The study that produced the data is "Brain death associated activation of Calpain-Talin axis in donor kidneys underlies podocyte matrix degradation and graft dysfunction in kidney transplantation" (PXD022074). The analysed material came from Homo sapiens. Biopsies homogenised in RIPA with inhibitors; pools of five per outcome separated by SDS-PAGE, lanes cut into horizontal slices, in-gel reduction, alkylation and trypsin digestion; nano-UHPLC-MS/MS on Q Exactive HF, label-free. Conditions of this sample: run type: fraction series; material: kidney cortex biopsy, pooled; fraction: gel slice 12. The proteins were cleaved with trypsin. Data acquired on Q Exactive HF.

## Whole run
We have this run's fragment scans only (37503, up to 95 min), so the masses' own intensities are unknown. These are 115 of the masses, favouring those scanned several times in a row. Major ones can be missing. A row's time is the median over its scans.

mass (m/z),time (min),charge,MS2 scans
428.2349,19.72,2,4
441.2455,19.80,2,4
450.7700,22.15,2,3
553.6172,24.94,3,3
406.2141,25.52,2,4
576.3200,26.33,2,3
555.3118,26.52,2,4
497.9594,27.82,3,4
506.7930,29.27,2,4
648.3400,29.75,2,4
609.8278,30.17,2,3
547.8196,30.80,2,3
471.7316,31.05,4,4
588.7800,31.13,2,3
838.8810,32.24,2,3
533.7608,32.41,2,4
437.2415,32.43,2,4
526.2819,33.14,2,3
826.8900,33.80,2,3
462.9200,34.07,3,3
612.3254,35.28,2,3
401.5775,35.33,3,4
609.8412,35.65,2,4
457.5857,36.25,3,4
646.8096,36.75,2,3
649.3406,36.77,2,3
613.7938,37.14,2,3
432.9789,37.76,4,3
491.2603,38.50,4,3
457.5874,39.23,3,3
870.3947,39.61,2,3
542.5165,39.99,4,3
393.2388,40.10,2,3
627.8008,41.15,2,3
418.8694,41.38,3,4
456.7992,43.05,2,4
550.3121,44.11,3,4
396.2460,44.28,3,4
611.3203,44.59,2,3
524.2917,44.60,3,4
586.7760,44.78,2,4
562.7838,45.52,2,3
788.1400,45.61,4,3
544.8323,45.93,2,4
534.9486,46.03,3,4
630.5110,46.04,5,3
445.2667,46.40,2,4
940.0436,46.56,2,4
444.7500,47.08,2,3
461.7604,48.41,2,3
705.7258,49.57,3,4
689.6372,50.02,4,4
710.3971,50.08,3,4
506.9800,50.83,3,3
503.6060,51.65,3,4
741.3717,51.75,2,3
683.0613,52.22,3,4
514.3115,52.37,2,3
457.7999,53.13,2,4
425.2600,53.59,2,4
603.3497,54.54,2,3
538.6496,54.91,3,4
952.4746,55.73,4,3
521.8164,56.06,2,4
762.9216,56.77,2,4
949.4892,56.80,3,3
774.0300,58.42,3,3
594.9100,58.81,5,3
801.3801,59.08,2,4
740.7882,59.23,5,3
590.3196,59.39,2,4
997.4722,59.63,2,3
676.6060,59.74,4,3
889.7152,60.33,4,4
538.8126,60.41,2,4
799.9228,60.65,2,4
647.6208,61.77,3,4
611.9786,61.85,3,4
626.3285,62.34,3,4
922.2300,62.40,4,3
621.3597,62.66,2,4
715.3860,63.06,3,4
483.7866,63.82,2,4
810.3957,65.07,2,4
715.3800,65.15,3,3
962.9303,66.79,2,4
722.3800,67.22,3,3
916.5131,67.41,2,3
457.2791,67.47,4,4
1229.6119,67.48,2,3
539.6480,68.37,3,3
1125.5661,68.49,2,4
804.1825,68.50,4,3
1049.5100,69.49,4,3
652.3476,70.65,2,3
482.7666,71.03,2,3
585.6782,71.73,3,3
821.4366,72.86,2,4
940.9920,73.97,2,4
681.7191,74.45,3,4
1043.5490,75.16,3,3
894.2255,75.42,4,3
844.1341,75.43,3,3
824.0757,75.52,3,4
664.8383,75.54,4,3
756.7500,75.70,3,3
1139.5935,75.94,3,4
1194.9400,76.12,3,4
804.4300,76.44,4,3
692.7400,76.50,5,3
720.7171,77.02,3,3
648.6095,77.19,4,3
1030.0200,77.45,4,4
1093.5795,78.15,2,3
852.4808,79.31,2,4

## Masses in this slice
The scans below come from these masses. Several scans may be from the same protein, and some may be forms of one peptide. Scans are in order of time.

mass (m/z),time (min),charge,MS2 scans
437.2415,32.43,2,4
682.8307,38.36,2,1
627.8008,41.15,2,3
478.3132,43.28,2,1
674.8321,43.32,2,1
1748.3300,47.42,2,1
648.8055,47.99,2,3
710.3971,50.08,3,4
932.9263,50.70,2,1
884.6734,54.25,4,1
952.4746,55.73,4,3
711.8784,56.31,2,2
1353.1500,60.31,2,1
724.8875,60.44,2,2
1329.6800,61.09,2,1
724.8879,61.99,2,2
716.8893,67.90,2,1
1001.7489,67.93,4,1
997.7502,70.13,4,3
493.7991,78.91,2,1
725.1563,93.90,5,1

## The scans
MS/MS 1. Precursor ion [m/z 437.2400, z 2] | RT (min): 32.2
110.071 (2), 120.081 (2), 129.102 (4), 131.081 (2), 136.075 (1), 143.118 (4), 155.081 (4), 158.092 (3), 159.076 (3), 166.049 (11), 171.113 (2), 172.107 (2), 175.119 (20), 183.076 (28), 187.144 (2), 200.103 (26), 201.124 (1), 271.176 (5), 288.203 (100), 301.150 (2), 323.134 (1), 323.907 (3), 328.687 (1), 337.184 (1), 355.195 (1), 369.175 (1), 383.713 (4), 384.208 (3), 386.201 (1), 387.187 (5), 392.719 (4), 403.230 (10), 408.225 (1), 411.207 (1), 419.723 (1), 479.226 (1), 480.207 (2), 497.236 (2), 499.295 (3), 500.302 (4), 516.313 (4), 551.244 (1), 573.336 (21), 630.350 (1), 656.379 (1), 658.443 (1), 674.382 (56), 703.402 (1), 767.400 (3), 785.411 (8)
First choice: AQTGLDIR
Assignment confidence: highly likely
Peak annotations: {"y1 +R": 175.12, "y2 +I": 288.20, "y3 +D": 403.23, "y4 +L": 516.31, "y5 +G": 573.34, "y6 +T": 674.38, "b2 +AQ": 200.10, "b3 +T": 301.15, "y1-NH3": 158.09, "y2-NH3": 271.18, "y3-NH3": 386.20, "y6-H2O(2+)": 328.69, "y7-NH3": 785.41, "y7-H2O(2+)": 392.72, "b2-NH3": 183.08, "a2": 172.11, "int(TG-CO)": 131.08, "int(GL-CO)": 143.12, "int(TG)": 159.08, "int(GL)": 171.11, "int(TGLD)": 387.19}

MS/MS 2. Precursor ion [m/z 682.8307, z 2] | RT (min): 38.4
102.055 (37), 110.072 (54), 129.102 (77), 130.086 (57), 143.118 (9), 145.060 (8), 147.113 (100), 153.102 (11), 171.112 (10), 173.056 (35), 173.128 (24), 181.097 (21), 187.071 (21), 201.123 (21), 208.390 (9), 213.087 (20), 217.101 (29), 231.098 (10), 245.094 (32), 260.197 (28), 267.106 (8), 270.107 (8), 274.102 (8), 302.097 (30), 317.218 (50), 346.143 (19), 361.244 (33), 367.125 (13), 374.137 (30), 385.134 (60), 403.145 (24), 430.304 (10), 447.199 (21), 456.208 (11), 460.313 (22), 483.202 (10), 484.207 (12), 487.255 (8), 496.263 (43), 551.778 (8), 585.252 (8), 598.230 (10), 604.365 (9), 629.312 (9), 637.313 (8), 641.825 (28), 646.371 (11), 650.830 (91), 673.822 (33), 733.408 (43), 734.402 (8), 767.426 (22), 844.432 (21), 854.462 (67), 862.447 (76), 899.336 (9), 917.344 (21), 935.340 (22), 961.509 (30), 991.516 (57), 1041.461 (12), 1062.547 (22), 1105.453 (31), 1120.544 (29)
First choice: (+26)-M(ox)AEHSYSSLGLK
Assignment confidence: highly likely
Peak annotations: {"y1 +K": 147.11, "y2 +L": 260.20, "y3 +G": 317.22, "y4 +L": 430.30, "y6 +SS": 604.37, "y7 +Y": 767.43, "y8 +S": 854.46, "y9 +H": 991.52, "y9(2+)": 496.26, "y10 +E": 1120.54, "b2 +(+26)-M(ox)A": 245.09, "b3 +E": 374.14, "b5 +HS": 598.23, "b8 +YSS": 935.34, "b10 +LG": 1105.45, "y1-H2O": 129.10, "y1-NH3": 130.09, "y9-H2O(2+)": 487.26, "y10-H2O(2+)": 551.78, "b2-CH4SO": 181.10, "b4-CH4SO": 447.20, "b8-H2O": 917.34, "b10-CH4SO": 1041.46, "a2": 217.10, "a3": 346.14, "parent-CH4SO(2+)": 650.83, "parent-H2O(2+)": 673.82, "int(LG-CO)": 143.12, "int(LG)": 171.11, "int(SL-CO)": 173.13, "int(SL)": 201.12, "int(EH)": 267.11, "immonium E": 102.06, "immonium H": 110.07}

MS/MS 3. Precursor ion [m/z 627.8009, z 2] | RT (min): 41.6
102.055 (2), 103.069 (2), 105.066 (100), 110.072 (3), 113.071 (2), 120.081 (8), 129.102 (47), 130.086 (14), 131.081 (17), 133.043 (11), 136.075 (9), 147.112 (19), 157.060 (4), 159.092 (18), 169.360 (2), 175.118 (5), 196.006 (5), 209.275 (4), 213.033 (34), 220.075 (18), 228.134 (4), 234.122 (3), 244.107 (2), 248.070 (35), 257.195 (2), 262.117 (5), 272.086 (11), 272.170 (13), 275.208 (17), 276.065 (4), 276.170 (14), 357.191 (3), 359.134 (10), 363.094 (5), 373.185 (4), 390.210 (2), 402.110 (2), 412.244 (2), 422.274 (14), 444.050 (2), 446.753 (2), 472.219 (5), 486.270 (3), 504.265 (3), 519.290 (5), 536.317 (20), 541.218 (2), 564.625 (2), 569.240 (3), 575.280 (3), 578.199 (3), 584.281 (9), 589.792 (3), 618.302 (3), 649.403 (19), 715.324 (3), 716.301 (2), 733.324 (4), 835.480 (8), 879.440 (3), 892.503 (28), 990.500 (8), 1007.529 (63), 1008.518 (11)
First choice: SC(cam)DGWLNFKK
Assignment confidence: almost certain
Peak annotations: {"y1 +K": 147.11, "y2 +K": 275.21, "y3 +F": 422.27, "y4 +N": 536.32, "y5 +L": 649.40, "y6 +W": 835.48, "y7 +G": 892.50, "y7(2+)": 446.75, "y8 +D": 1007.53, "y8(2+)": 504.27, "y9(2+) +C(cam)": 584.28, "b2 +SC(cam)": 248.07, "b3 +D": 363.09, "y1-H2O": 129.10, "y1-NH3": 130.09, "y2-H2O": 257.20, "y4-NH3": 519.29, "y8-NH3": 990.50, "y9-H2O(2+)": 575.28, "b4-H2O": 402.11, "a2": 220.08, "int(LN)": 228.13, "int(NF-CO)": 234.12, "int(GW)": 244.11, "int(NF)": 262.12, "int(C(cam)D)": 276.07, "int(FK)": 276.17, "int(GWL)": 357.19, "int(DGW)": 359.13, "int(NFK)": 390.21, "int(DGWL)": 472.22, "immonium F": 120.08, "immonium C(cam)": 133.04, "immonium W": 159.09}

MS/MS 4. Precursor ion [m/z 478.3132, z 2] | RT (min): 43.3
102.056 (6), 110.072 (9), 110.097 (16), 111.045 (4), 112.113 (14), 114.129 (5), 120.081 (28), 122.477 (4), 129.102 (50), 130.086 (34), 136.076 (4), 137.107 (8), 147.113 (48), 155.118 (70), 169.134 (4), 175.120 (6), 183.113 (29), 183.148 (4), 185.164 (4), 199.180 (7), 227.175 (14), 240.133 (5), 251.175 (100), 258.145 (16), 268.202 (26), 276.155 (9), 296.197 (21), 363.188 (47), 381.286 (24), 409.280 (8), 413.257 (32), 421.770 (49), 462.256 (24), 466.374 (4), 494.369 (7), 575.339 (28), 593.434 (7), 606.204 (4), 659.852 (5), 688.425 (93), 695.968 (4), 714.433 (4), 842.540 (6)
First choice: unassigned

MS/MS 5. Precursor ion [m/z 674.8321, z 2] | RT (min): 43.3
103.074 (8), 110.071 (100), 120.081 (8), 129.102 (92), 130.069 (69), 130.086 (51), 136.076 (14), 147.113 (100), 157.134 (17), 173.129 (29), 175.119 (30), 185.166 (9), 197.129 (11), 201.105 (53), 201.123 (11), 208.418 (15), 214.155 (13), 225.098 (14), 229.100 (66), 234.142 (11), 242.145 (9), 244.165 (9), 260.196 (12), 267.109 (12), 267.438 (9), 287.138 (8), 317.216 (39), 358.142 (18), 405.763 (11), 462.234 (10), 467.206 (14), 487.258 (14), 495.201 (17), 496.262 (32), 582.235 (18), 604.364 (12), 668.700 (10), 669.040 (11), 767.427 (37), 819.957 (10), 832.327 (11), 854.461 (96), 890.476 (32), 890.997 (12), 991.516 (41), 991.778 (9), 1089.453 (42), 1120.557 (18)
Compared with scan 2, this peptide measures about 16.00 Da lighter. Recurring here: that scan's y2, y3, y6, y7, y8, y9, y9(2+) and y10. Shifted by that mass: scan 2's b2 to 229.10, b3 to 358.14, b5 to 582.24, b10 to 1089.45.
First choice: (+26)-MAEHSYSSLGLK
Assignment confidence: highly likely
Peak annotations: {"y1 +K": 147.11, "y2 +L": 260.20, "y3 +G": 317.22, "y6 +SSL": 604.36, "y7 +Y": 767.43, "y8 +S": 854.46, "y9 +H": 991.52, "y9(2+)": 496.26, "y10 +E": 1120.56, "b2 +(+26)-MA": 229.10, "b3 +E": 358.14, "b4 +H": 495.20, "b5 +S": 582.24, "b7 +YS": 832.33, "b10 +SLG": 1089.45, "y1-H2O": 129.10, "y1-NH3": 130.09, "y9-H2O(2+)": 487.26, "a1": 130.07, "a2": 201.11, "a4": 467.21, "int(SL-CO)": 173.13, "int(SL)": 201.12, "int(HS)": 225.10, "int(EH)": 267.11, "immonium H": 110.07, "immonium Y": 136.08}

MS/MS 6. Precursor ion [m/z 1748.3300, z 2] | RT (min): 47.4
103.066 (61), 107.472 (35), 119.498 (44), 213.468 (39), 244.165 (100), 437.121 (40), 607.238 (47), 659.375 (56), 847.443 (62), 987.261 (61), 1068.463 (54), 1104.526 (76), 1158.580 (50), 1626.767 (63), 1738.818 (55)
First choice: LLNEASTTHHC(cam)VETGSQEASAIYFTSGTSGLPK isolated at M+2
Assignment confidence: about even
Close rivals: LLN(deam)EASTTHHC(cam)VETGSQEASAIYFTSGTSGLPK isolated at M+1 (less likely); LLNEASTTHHC(cam)VETGSQ(deam)EASAIYFTSGTSGLPK isolated at M+1 (less likely)
Deamidation and a 13C precursor both add about 1 Da.
Peak annotations (first sequence): {"y2 +PK": 244.17, "y7": 659.38, "y9 +TS": 847.44, "b10": 1104.53, "b20-NH3(2+)": 1068.46, "parent-NH3(2+)": 1738.82}

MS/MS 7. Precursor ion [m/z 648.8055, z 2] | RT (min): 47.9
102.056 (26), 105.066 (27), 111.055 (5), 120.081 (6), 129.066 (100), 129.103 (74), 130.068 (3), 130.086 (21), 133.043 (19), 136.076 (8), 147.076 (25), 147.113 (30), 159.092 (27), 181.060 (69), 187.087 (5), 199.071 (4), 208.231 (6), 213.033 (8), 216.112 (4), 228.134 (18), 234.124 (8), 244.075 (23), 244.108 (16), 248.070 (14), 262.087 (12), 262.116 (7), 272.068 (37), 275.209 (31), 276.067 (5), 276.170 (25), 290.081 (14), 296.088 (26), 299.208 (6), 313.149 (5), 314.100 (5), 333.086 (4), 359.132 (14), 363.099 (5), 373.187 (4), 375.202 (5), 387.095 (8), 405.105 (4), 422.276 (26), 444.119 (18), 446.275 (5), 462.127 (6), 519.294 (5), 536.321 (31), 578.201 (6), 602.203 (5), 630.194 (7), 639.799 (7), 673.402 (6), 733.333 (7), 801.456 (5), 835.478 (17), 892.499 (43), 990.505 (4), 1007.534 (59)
Relative to scan 3, the neutral mass is about 42.01 Da heavier. Recurring here: scan 3's y1, y2, y3, y4, y6, y7 and y8. Shifted by that mass: that scan's b2 to 290.08, b3 to 405.11.
First choice: (ac)-SC(cam)DGWLNFKK
Assignment confidence: highly likely
Peak annotations: {"y1 +K": 147.11, "y2 +K": 275.21, "y3 +F": 422.28, "y4 +N": 536.32, "y6 +WL": 835.48, "y7 +G": 892.50, "y8 +D": 1007.53, "b2 +(ac)-SC(cam)": 290.08, "b3 +D": 405.11, "b4 +G": 462.13, "y1-H2O": 129.10, "y1-NH3": 130.09, "y4-NH3": 519.29, "y8-NH3": 990.51, "b2-H2O": 272.07, "b3-H2O": 387.10, "b4-H2O": 444.12, "b5-H2O": 630.19, "a1": 102.06, "a2": 262.09, "parent-H2O(2+)": 639.80, "int(GW-CO)": 216.11, "int(LN)": 228.13, "int(NF-CO)": 234.12, "int(GW)": 244.11, "int(C(cam)D-CO)": 248.07, "int(NF)": 262.12, "int(C(cam)D)": 276.07, "int(FK)": 276.17, "int(C(cam)DG)": 333.09, "int(DGW)": 359.13, "int(LNF)": 375.20, "immonium F": 120.08, "immonium C(cam)": 133.04, "immonium W": 159.09}

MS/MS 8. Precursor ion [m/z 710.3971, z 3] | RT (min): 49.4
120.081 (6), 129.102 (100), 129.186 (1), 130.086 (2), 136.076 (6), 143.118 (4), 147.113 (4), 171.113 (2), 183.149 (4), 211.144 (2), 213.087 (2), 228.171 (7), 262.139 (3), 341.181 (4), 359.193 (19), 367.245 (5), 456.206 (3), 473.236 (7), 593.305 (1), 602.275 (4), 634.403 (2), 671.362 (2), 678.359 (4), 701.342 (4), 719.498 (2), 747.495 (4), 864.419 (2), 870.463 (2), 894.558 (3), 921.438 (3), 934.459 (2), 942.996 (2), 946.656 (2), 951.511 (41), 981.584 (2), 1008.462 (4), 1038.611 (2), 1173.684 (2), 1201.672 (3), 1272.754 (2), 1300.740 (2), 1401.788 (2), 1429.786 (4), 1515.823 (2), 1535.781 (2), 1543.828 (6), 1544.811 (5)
First choice: VKPIRPIGIFSGYVENPDK
Assignment confidence: almost certain
Peak annotations: {"y1 +K": 147.11, "y2 +D": 262.14, "y3 +P": 359.19, "y4 +N": 473.24, "y5 +E": 602.28, "y6 +V": 701.34, "y7 +Y": 864.42, "y8 +G": 921.44, "y9 +S": 1008.46, "y14": 1535.78, "y17(2+) +PIR": 951.51, "b2 +VK": 228.17, "y1-H2O": 129.10, "y1-NH3": 130.09, "y3-H2O": 341.18, "y4-NH3": 456.21, "y17-NH3(2+)": 943.00, "b2-NH3": 211.14, "int(IG-CO)": 143.12, "int(IG)": 171.11, "int(PD)": 213.09, "int(PIR)": 367.25, "int(PIRPIG)": 634.40, "immonium F": 120.08, "immonium Y": 136.08}

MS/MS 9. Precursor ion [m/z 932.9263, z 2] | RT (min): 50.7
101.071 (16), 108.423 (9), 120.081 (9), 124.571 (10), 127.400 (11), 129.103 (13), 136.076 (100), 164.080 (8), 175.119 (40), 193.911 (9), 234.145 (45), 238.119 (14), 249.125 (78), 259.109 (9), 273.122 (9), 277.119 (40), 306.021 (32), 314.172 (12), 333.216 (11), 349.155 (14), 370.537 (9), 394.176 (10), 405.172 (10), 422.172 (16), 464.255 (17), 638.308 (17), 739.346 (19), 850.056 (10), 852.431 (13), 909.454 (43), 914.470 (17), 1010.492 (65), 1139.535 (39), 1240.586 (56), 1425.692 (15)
First choice: EFYGQTETGLTC(pam)MVSK
Assignment confidence: highly likely
Peak annotations: {"y2 +SK": 234.15, "y3 +V": 333.22, "y4 +M": 464.26, "y5 +C(pam)": 638.31, "y6 +T": 739.35, "y7 +L": 852.43, "y8 +G": 909.45, "y9 +T": 1010.49, "y10 +E": 1139.54, "y11 +T": 1240.59, "y13 +GQ": 1425.69, "b2 +EF": 277.12, "y1-H2O": 129.10, "b2-H2O": 259.11, "b3-H2O": 422.17, "a2": 249.13, "immonium Q": 101.07, "immonium F": 120.08, "immonium Y": 136.08}

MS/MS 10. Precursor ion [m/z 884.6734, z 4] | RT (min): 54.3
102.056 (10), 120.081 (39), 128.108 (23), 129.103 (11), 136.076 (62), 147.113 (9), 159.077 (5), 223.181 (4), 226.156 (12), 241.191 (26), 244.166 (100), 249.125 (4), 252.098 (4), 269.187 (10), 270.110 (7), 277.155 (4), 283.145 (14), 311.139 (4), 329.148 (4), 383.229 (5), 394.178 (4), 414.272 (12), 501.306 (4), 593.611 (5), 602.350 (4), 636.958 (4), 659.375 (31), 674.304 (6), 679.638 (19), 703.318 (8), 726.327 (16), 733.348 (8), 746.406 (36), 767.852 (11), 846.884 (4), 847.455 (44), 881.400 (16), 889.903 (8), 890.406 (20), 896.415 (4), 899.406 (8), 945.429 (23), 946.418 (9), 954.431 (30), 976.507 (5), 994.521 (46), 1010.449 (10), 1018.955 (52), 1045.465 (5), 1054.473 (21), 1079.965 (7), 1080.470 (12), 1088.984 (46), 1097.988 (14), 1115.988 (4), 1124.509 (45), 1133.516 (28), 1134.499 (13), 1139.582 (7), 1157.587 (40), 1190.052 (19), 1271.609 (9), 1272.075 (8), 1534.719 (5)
First choice: (ac)-LLNEASTTHHC(cam)VETGSQEASAIYFTSGTSGLPK
Assignment confidence: about even
Peak annotations: {"y1 +K": 147.11, "y2 +P": 244.17, "y4 +GL": 414.27, "y5 +S": 501.31, "y6 +T": 602.35, "y7 +G": 659.38, "y8 +S": 746.41, "y9 +T": 847.46, "y10 +F": 994.52, "y11 +Y": 1157.59, "b2 +(ac)-LL": 269.19, "b3 +N": 383.23, "b13(2+)": 767.85, "b15(2+) +TG": 846.88, "b16(2+) +S": 890.41, "b17(2+) +Q": 954.43, "b18(2+) +E": 1018.96, "b18(3+)": 679.64, "b19(2+) +A": 1054.47, "b20(2+) +S": 1097.99, "b21(2+) +A": 1133.52, "b22(2+) +I": 1190.05, "y1-H2O": 129.10, "y2-H2O": 226.16, "y10-H2O": 976.51, "y11-H2O": 1139.58, "b16-H2O(2+)": 881.40, "b17-H2O(2+)": 945.43, "b18-NH3(2+)": 1010.45, "b19-H2O(2+)": 1045.47, "b20-H2O(2+)": 1088.98, "b21-H2O(2+)": 1124.51, "a1": 128.11, "a2": 241.19, "int(AS)": 159.08, "int(FT)": 249.13, "int(IY)": 277.16, "int(YF-CO)": 283.15, "int(YF)": 311.14, "int(QEA)": 329.15, "immonium E": 102.06, "immonium F": 120.08, "immonium Y": 136.08}

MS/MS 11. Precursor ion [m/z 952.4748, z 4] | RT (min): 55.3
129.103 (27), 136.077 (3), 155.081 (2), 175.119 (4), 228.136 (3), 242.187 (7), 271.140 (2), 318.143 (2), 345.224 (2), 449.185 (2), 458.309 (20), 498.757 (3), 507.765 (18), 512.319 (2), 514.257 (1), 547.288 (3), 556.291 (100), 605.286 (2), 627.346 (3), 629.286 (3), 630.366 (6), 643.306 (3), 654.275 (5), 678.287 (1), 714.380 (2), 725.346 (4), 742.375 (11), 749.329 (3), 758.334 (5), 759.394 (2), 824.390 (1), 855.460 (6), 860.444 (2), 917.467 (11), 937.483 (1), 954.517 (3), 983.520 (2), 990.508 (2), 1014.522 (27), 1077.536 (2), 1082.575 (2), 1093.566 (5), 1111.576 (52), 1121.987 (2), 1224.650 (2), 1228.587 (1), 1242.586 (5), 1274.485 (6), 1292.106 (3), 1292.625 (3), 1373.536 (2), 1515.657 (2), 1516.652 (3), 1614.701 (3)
First choice: IKPGYMGTAASC(cam)YDVQVIDDKGNVLPPGTEGDIGIR
Assignment confidence: highly likely
Peak annotations: {"y1 +R": 175.12, "y3 +GI": 345.22, "y4 +I": 458.31, "y6 +GD": 630.37, "y7 +E": 759.39, "y8 +T": 860.44, "y9 +G": 917.47, "y10 +P": 1014.52, "y10(2+)": 507.77, "y11 +P": 1111.58, "y11(2+)": 556.29, "y12 +L": 1224.65, "y19(2+)": 983.52, "b2 +IK": 242.19, "b10": 990.51, "b11 +S": 1077.54, "b14 +C(cam)YD": 1515.66, "b14(2+)": 758.33, "b23(2+)": 1242.59, "b24(2+) +V": 1292.11, "y7-NH3": 742.38, "y10-H2O(2+)": 498.76, "y11-H2O": 1093.57, "y11-H2O(2+)": 547.29, "b14-H2O(2+)": 749.33, "int(PG)": 155.08, "int(VQ)": 228.14, "int(GNV)": 271.14, "int(PGY)": 318.14, "int(PGYM)": 449.19, "immonium Y": 136.08, "b14 iso1": 1516.65}

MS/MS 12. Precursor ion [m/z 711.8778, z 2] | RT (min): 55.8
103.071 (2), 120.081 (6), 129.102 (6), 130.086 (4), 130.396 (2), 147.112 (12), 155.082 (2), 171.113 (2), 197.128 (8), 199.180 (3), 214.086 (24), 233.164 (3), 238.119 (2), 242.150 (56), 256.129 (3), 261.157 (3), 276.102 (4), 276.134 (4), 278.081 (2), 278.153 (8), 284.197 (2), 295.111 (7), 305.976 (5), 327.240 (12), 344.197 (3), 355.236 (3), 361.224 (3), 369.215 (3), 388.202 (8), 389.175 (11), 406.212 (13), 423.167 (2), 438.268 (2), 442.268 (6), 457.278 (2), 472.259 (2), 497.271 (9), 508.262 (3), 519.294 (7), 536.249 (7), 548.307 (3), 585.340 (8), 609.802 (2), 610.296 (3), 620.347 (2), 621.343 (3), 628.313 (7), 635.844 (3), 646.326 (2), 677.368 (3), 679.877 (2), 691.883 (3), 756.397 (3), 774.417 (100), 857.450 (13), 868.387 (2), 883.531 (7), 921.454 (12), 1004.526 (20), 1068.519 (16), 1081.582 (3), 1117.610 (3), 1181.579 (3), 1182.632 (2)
First choice: AGLIFM(ox)PGTIQMK
Assignment confidence: almost certain
Peak annotations: {"y1 +K": 147.11, "y2 +M": 278.15, "y3 +Q": 406.21, "y4 +I": 519.29, "y5 +T": 620.35, "y6 +G": 677.37, "y7 +P": 774.42, "y8 +M(ox)": 921.45, "y9 +F": 1068.52, "b3 +AGL": 242.15, "b4 +I": 355.24, "y1-H2O": 129.10, "y1-NH3": 130.09, "y3-H2O": 388.20, "y7-H2O": 756.40, "y8-CH4SO": 857.45, "y9-CH4SO": 1004.53, "y10-CH4SO": 1117.61, "b6-CH4SO": 585.34, "a4": 327.24, "parent-CH4SO(2+)": 679.88, "int(PG)": 155.08, "int(GL)": 171.11, "int(IF-CO)": 233.16, "int(PGT-H2O)": 238.12, "int(PGT)": 256.13, "int(IF)": 261.16, "int(GLI)": 284.20, "int(FM(ox))": 295.11, "int(PGTI)": 369.22, "int(PGTIQ)": 497.27, "int(PGTIQM)": 628.31, "immonium F": 120.08}

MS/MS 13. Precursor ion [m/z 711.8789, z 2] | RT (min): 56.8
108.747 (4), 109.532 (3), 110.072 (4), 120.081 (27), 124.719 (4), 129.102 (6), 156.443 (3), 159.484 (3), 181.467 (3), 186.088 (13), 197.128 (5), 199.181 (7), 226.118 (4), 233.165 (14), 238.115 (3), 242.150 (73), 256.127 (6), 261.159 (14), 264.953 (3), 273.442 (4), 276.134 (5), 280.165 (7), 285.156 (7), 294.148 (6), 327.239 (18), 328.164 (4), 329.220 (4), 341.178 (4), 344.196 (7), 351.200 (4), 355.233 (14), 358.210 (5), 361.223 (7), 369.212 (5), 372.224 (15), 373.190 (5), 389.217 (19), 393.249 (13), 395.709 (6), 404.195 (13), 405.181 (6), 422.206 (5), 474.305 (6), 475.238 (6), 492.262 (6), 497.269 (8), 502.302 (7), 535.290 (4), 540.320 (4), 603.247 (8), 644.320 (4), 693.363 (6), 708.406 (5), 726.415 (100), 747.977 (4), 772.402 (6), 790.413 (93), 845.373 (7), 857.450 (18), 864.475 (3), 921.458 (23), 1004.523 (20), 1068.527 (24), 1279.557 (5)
Same precursor as scan 12. A modification may sit on another residue here, which would move the fragments between the two sites. Shared peaks include that scan's b3, b4, y8 and y9.
First choice: AGLIFMPGTIQM(ox)K
Assignment confidence: almost certain
Peak annotations: {"y2 +M(ox)K": 294.15, "y3 +Q": 422.21, "y4 +I": 535.29, "y6 +GT": 693.36, "y7 +P": 790.41, "y7(2+)": 395.71, "y8 +M": 921.46, "y9 +F": 1068.53, "b3 +AGL": 242.15, "b4 +I": 355.23, "b5 +F": 502.30, "y1-H2O": 129.10, "y3-CH4SO": 358.21, "y3-H2O": 404.20, "y3-NH3": 405.18, "y7-CH4SO": 726.42, "y7-H2O": 772.40, "y8-CH4SO": 857.45, "y9-CH4SO": 1004.52, "a4": 327.24, "a5": 474.31, "int(IF-CO)": 233.17, "int(PGT)": 256.13, "int(IF)": 261.16, "int(PGTI)": 369.21, "int(PGTIQ)": 497.27, "immonium F": 120.08}

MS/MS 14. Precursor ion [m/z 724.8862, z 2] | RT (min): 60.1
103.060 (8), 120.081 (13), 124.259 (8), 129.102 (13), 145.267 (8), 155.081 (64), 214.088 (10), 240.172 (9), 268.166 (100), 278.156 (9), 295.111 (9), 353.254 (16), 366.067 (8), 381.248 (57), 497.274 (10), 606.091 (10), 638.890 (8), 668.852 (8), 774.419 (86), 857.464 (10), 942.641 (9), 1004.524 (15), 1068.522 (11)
First choice: (+26)-AGLIFM(ox)PGTIQMK
Assignment confidence: about even
Peak annotations: {"y2 +MK": 278.16, "y7": 774.42, "y9 +FM(ox)": 1068.52, "b2 +(+26)-AG": 155.08, "b3 +L": 268.17, "b4 +I": 381.25, "y1-H2O": 129.10, "y9-CH4SO": 1004.52, "a3": 240.17, "a4": 353.25, "int(FM(ox))": 295.11, "int(PGTIQ)": 497.27, "immonium F": 120.08}

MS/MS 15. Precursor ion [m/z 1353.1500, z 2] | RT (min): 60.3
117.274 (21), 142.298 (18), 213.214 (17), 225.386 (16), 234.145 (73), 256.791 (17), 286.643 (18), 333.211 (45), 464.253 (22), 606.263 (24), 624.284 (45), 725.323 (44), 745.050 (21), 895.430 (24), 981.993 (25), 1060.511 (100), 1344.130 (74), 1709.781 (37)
Compared with scan 9, the neutral mass is about 840.45 Da heavier. Recurring here: that scan's y2, y3 and y4.
First choice: AQTGLDIREFYGQTETGLTC(cam)MVSK
Assignment confidence: highly likely
Peak annotations: {"y2 +SK": 234.15, "y3 +V": 333.21, "y4 +M": 464.25, "y5 +C(cam)": 624.28, "y6 +T": 725.32, "y8 +GL": 895.43, "y18(2+)": 1060.51, "b15": 1709.78, "y5-H2O": 606.26, "b18-H2O(2+)": 981.99, "parent-H2O(2+)": 1344.13}

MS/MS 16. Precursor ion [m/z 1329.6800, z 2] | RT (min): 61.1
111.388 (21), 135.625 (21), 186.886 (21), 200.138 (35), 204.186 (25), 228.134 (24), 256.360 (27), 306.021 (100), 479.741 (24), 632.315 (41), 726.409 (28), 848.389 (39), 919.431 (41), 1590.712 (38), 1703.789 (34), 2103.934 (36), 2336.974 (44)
First choice: AKAIVAGDEVIQEVDTVASEC(cam)PSLR isolated at M+1
Assignment confidence: highly likely
Peak annotations: {"y5": 632.32, "y7 +SE": 848.39, "y8 +A": 919.43, "b2 +AK": 200.14, "b8": 726.41, "int(VAG)": 228.13}

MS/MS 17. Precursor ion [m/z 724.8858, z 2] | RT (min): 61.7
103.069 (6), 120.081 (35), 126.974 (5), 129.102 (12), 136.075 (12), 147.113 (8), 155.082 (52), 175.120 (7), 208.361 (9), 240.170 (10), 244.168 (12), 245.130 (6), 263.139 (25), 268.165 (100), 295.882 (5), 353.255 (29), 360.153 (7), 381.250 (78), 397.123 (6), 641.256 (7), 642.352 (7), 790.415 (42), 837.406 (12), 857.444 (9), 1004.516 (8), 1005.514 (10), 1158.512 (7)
First choice: (+26)-AGLIFMPGTIQM(ox)K
Assignment confidence: less likely
Close rivals: (+26)-AGLIFMP(ox)GTIQMK (less likely)
The doubt is over which residue is modified.
Peak annotations (first sequence): {"y1 +K": 147.11, "y7": 790.42, "b2 +(+26)-AG": 155.08, "b3 +L": 268.17, "b4 +I": 381.25, "y1-H2O": 129.10, "a3": 240.17, "a4": 353.26, "immonium F": 120.08}

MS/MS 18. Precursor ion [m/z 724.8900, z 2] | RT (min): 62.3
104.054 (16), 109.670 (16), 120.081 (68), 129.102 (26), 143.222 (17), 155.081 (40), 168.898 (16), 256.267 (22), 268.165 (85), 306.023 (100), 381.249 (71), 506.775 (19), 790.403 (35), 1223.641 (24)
First choice: (+26)-AGLIFMPGTIQM(ox)K
Assignment confidence: less likely
Close rivals: (+26)-AGLIFMP(ox)GTIQMK (less likely)
The doubt is over which residue is modified.
Peak annotations (first sequence): {"y7": 790.40, "b2 +(+26)-AG": 155.08, "b3 +L": 268.17, "b4 +I": 381.25, "y1-H2O": 129.10, "immonium M": 104.05, "immonium F": 120.08}

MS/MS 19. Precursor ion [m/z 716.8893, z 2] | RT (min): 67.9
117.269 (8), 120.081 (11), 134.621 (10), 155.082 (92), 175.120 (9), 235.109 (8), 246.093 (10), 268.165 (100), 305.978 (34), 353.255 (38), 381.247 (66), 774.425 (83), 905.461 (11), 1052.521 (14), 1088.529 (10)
First choice: (+26)-AGLIFMPGTIQMK
Assignment confidence: about even
Peak annotations: {"y7": 774.43, "y8 +M": 905.46, "y9 +F": 1052.52, "b2 +(+26)-AG": 155.08, "b3 +L": 268.17, "b4 +I": 381.25, "a4": 353.26, "immonium F": 120.08}

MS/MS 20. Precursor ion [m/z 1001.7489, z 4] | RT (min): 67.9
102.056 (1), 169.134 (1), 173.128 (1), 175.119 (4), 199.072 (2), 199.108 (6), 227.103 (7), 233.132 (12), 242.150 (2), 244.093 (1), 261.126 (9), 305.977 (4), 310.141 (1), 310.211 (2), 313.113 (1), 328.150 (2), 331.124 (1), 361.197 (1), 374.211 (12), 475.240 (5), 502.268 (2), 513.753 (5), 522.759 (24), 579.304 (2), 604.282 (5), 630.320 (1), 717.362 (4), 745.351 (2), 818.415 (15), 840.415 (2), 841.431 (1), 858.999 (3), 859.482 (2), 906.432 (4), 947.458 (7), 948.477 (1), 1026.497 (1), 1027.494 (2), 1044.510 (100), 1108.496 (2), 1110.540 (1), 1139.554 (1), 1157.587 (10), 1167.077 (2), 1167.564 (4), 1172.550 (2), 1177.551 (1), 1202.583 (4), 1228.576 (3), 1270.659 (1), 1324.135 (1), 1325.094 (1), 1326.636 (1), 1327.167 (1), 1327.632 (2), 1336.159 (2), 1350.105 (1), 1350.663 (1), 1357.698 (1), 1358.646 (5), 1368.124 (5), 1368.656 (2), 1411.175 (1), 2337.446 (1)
First choice: M(ox)LLQQDLSSYKFPHLQNC(cam)LAGGESLLPETLENWR
Assignment confidence: almost certain
Peak annotations: {"y1 +R": 175.12, "y2 +W": 361.20, "y3 +N": 475.24, "y4 +E": 604.28, "y5 +L": 717.36, "y6 +T": 818.42, "y7 +E": 947.46, "y8 +P": 1044.51, "y8(2+)": 522.76, "y9 +L": 1157.59, "y9(2+)": 579.30, "y11 +SL": 1357.70, "b2 +M(ox)L": 261.13, "b3 +L": 374.21, "b4 +Q": 502.27, "b5 +Q": 630.32, "b6 +D": 745.35, "b18(2+)": 1110.54, "b19(2+) +L": 1167.08, "b20(2+) +A": 1202.58, "b23(2+) +GGE": 1324.14, "y8-H2O": 1026.50, "y8-NH3": 1027.49, "y8-H2O(2+)": 513.75, "b3-CH4SO": 310.21, "b10-H2O": 1177.55, "b24-H2O(2+)": 1358.65, "a2": 233.13, "int(PE-CO)": 199.11, "int(PE)": 227.10, "int(LQ)": 242.15, "int(QD)": 244.09, "int(PET-H2O)": 310.14, "int(PET)": 328.15, "int(GGES)": 331.12, "immonium E": 102.06}

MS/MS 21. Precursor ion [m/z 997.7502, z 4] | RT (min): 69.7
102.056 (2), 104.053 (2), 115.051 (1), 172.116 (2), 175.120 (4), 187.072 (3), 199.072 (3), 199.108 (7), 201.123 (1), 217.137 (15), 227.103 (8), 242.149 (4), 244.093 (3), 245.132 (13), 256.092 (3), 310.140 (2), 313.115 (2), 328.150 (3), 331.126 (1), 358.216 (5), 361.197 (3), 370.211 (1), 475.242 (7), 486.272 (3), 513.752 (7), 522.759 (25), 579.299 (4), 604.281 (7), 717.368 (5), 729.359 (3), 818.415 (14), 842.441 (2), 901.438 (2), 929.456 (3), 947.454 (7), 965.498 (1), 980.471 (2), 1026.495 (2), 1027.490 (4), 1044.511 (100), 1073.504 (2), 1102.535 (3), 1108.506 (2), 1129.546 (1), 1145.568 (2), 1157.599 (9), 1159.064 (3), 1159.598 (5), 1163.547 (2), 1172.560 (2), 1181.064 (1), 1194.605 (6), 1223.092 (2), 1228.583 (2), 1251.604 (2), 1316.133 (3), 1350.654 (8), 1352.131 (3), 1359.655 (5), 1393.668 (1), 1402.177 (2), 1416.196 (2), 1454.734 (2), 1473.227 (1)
Relative to scan 20, this peptide measures about 15.99 Da lighter. Recurring here: that scan's y4, y5, y6, y7, y8, y8(2+), y9 and y9(2+). Shifted by that mass, divided by the ion's charge: that scan's b2 to 245.13, b3 to 358.22, b4 to 486.27, b6 to 729.36, b18(2+) to 1102.54.
First choice: MLLQQDLSSYKFPHLQNC(cam)LAGGESLLPETLENWR
Assignment confidence: almost certain
Peak annotations: {"y1 +R": 175.12, "y2 +W": 361.20, "y3 +N": 475.24, "y4 +E": 604.28, "y5 +L": 717.37, "y6 +T": 818.42, "y7 +E": 947.45, "y8 +P": 1044.51, "y8(2+)": 522.76, "y9 +L": 1157.60, "y9(2+)": 579.30, "b2 +ML": 245.13, "b3 +L": 358.22, "b4 +Q": 486.27, "b6 +QD": 729.36, "b7 +L": 842.44, "b12": 1454.73, "b16(2+)": 965.50, "b18(2+) +NC(cam)": 1102.54, "b19(2+) +L": 1159.06, "b20(2+) +A": 1194.61, "b21(2+) +G": 1223.09, "b22(2+) +G": 1251.60, "b23(2+) +E": 1316.13, "b24(2+) +S": 1359.66, "b25(2+) +L": 1416.20, "y7-H2O": 929.46, "y8-H2O": 1026.50, "y8-NH3": 1027.49, "y8-H2O(2+)": 513.75, "b24-H2O(2+)": 1350.65, "a2": 217.14, "int(GG)": 115.05, "int(GE)": 187.07, "int(PE-CO)": 199.11, "int(LS)": 201.12, "int(PE)": 227.10, "int(LQ)": 242.15, "int(QD)": 244.09, "int(PET-H2O)": 310.14, "int(PET)": 328.15, "int(GGES)": 331.13, "int(LQQ)": 370.21, "immonium E": 102.06, "immonium M": 104.05}

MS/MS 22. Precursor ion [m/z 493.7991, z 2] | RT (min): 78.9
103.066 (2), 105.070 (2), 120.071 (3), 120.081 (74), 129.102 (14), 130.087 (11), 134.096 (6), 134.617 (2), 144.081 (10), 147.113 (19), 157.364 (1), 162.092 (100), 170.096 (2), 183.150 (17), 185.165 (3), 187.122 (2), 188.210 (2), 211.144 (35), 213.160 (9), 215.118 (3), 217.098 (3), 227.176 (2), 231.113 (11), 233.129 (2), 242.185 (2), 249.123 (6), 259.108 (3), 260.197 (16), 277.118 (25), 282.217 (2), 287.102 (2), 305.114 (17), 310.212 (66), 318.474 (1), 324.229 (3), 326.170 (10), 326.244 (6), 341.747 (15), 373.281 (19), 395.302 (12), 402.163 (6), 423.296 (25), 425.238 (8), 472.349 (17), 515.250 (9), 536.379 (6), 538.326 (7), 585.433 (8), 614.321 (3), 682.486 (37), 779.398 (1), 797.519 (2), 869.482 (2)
First choice: (ac)-FDPLVILK
Assignment confidence: highly likely
Peak annotations: {"y1 +K": 147.11, "y2 +L": 260.20, "y3 +I": 373.28, "y4 +V": 472.35, "y5 +L": 585.43, "y6 +P": 682.49, "y6(2+)": 341.75, "y7 +D": 797.52, "b2 +(ac)-FD": 305.11, "b3 +P": 402.16, "b4 +L": 515.25, "b5 +V": 614.32, "y1-H2O": 129.10, "y1-NH3": 130.09, "y2-H2O": 242.19, "b2-H2O": 287.10, "a1": 162.09, "a2": 277.12, "int(PL-CO)": 183.15, "int(LV-CO)": 185.17, "int(PL)": 211.14, "int(LV)": 213.16, "int(IL)": 227.18, "int(PLV)": 310.21, "int(DPL)": 326.17, "int(LVI)": 326.24, "int(PLVI)": 423.30, "int(DPLV)": 425.24, "int(PLVIL)": 536.38, "immonium F": 120.08}

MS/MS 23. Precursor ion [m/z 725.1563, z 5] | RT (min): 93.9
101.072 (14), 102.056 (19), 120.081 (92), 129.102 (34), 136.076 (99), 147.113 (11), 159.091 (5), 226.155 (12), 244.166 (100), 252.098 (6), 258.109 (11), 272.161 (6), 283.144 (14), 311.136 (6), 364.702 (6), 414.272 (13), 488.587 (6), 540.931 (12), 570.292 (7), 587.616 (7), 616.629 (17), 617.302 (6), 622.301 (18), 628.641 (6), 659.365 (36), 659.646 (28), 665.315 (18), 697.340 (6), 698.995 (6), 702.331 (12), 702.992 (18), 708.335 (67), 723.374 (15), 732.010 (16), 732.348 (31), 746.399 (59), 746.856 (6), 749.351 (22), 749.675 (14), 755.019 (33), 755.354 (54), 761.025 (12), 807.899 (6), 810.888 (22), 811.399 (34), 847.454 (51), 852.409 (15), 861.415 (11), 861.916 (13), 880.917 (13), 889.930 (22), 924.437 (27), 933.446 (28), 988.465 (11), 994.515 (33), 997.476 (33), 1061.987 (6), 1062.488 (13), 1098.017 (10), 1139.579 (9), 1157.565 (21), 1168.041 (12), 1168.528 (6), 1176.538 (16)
First choice: KLLNEASTTHHC(cam)VETGSQEASAIYFTSGTSGLPK
Assignment confidence: almost certain
Peak annotations: {"y1 +K": 147.11, "y2 +P": 244.17, "y4 +GL": 414.27, "y7 +GTS": 659.37, "y8 +S": 746.40, "y9 +T": 847.45, "y10 +F": 994.52, "y11 +Y": 1157.57, "b14(2+)": 810.89, "b14(3+)": 540.93, "b15(2+) +T": 861.42, "b16(2+) +G": 889.93, "b17(2+) +S": 933.45, "b18(2+) +Q": 997.48, "b18(3+)": 665.32, "b19(2+) +E": 1061.99, "b19(3+)": 708.34, "b20(3+) +A": 732.01, "b21(3+) +S": 761.03, "b22(2+) +A": 1176.54, "b27(3+)": 988.47, "y1-H2O": 129.10, "y8-H2O(2+)": 364.70, "y11-H2O": 1139.58, "y11-H2O(2+)": 570.29, "b4-H2O(2+)": 226.16, "b15-H2O(2+)": 852.41, "b16-H2O(2+)": 880.92, "b17-H2O(2+)": 924.44, "b22-NH3(2+)": 1168.04, "int(QE)": 258.11, "int(SAI)": 272.16, "immonium Q": 101.07, "immonium E": 102.06, "immonium F": 120.08, "immonium Y": 136.08, "b20(3+) iso1": 732.35, "b15(2+) iso1": 861.92, "b19(2+) iso1": 1062.49}

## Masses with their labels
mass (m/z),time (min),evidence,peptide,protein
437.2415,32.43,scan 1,AQTGLDIR,ACSM2B (or a close relative)
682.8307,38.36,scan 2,(+26)-M(ox)AEHSYSSLGLK,ACSM2B (or a close relative)
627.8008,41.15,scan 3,SC(cam)DGWLNFKK,ACSM2B (or a close relative)
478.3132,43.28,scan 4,unlabelled,-
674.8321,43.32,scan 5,(+26)-MAEHSYSSLGLK,ACSM2B (or a close relative)
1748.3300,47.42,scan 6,LLNEASTTHHC(cam)VETGSQEASAIYFTSGTSGLPK isolated at M+2 (only a guess),"ACSM2B (or a close relative), if the peptide is right"
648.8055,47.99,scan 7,(ac)-SC(cam)DGWLNFKK,ACSM2B (or a close relative)
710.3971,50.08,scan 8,VKPIRPIGIFSGYVENPDK,ACSM2B
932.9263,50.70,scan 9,EFYGQTETGLTC(pam)MVSK,ACSM2B
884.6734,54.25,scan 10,(ac)-LLNEASTTHHC(cam)VETGSQEASAIYFTSGTSGLPK (only a guess),"ACSM2B (or a close relative), if the peptide is right"
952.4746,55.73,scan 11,IKPGYMGTAASC(cam)YDVQVIDDKGNVLPPGTEGDIGIR,ACSM2B
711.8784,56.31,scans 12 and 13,AGLIFM(ox)PGTIQMK,ACSM2B (or a close relative)
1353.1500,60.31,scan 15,AQTGLDIREFYGQTETGLTC(cam)MVSK,ACSM2B
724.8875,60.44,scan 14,(+26)-AGLIFM(ox)PGTIQMK (only a guess),"ACSM2B (or a close relative), if the peptide is right"
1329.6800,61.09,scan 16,AKAIVAGDEVIQEVDTVASEC(cam)PSLR isolated at M+1,ACSM2B (or a close relative)
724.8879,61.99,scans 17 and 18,(+26)-AGLIFMPGTIQM(ox)K (only a guess),"ACSM2B (or a close relative), if the peptide is right"
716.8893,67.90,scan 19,(+26)-AGLIFMPGTIQMK (only a guess),"ACSM2B (or a close relative), if the peptide is right"
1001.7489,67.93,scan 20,M(ox)LLQQDLSSYKFPHLQNC(cam)LAGGESLLPETLENWR,ACSM2B
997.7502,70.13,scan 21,MLLQQDLSSYKFPHLQNC(cam)LAGGESLLPETLENWR,ACSM2B
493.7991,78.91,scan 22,(ac)-FDPLVILK,ACSM2B (or a close relative)
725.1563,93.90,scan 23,KLLNEASTTHHC(cam)VETGSQEASAIYFTSGTSGLPK,ACSM2B (or a close relative)

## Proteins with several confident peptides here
- Scans 1, 2, 3, 5, 7, 8, 9, 11, 12, 13, 15, 16, 20, 21, 22 and 23: 12 peptides of Acyl-coenzyme A synthetase ACSM2B, mitochondrial (ACSM2B, Q68CK6). These scans cover residues 129-141, 154-178, 187-241, 291-298, 317-374 and 378-432 of its 577 residues. 7 of the peptides could also come from a close relative. Scans 6, 10, 14, 17, 18 and 19 may belong here too.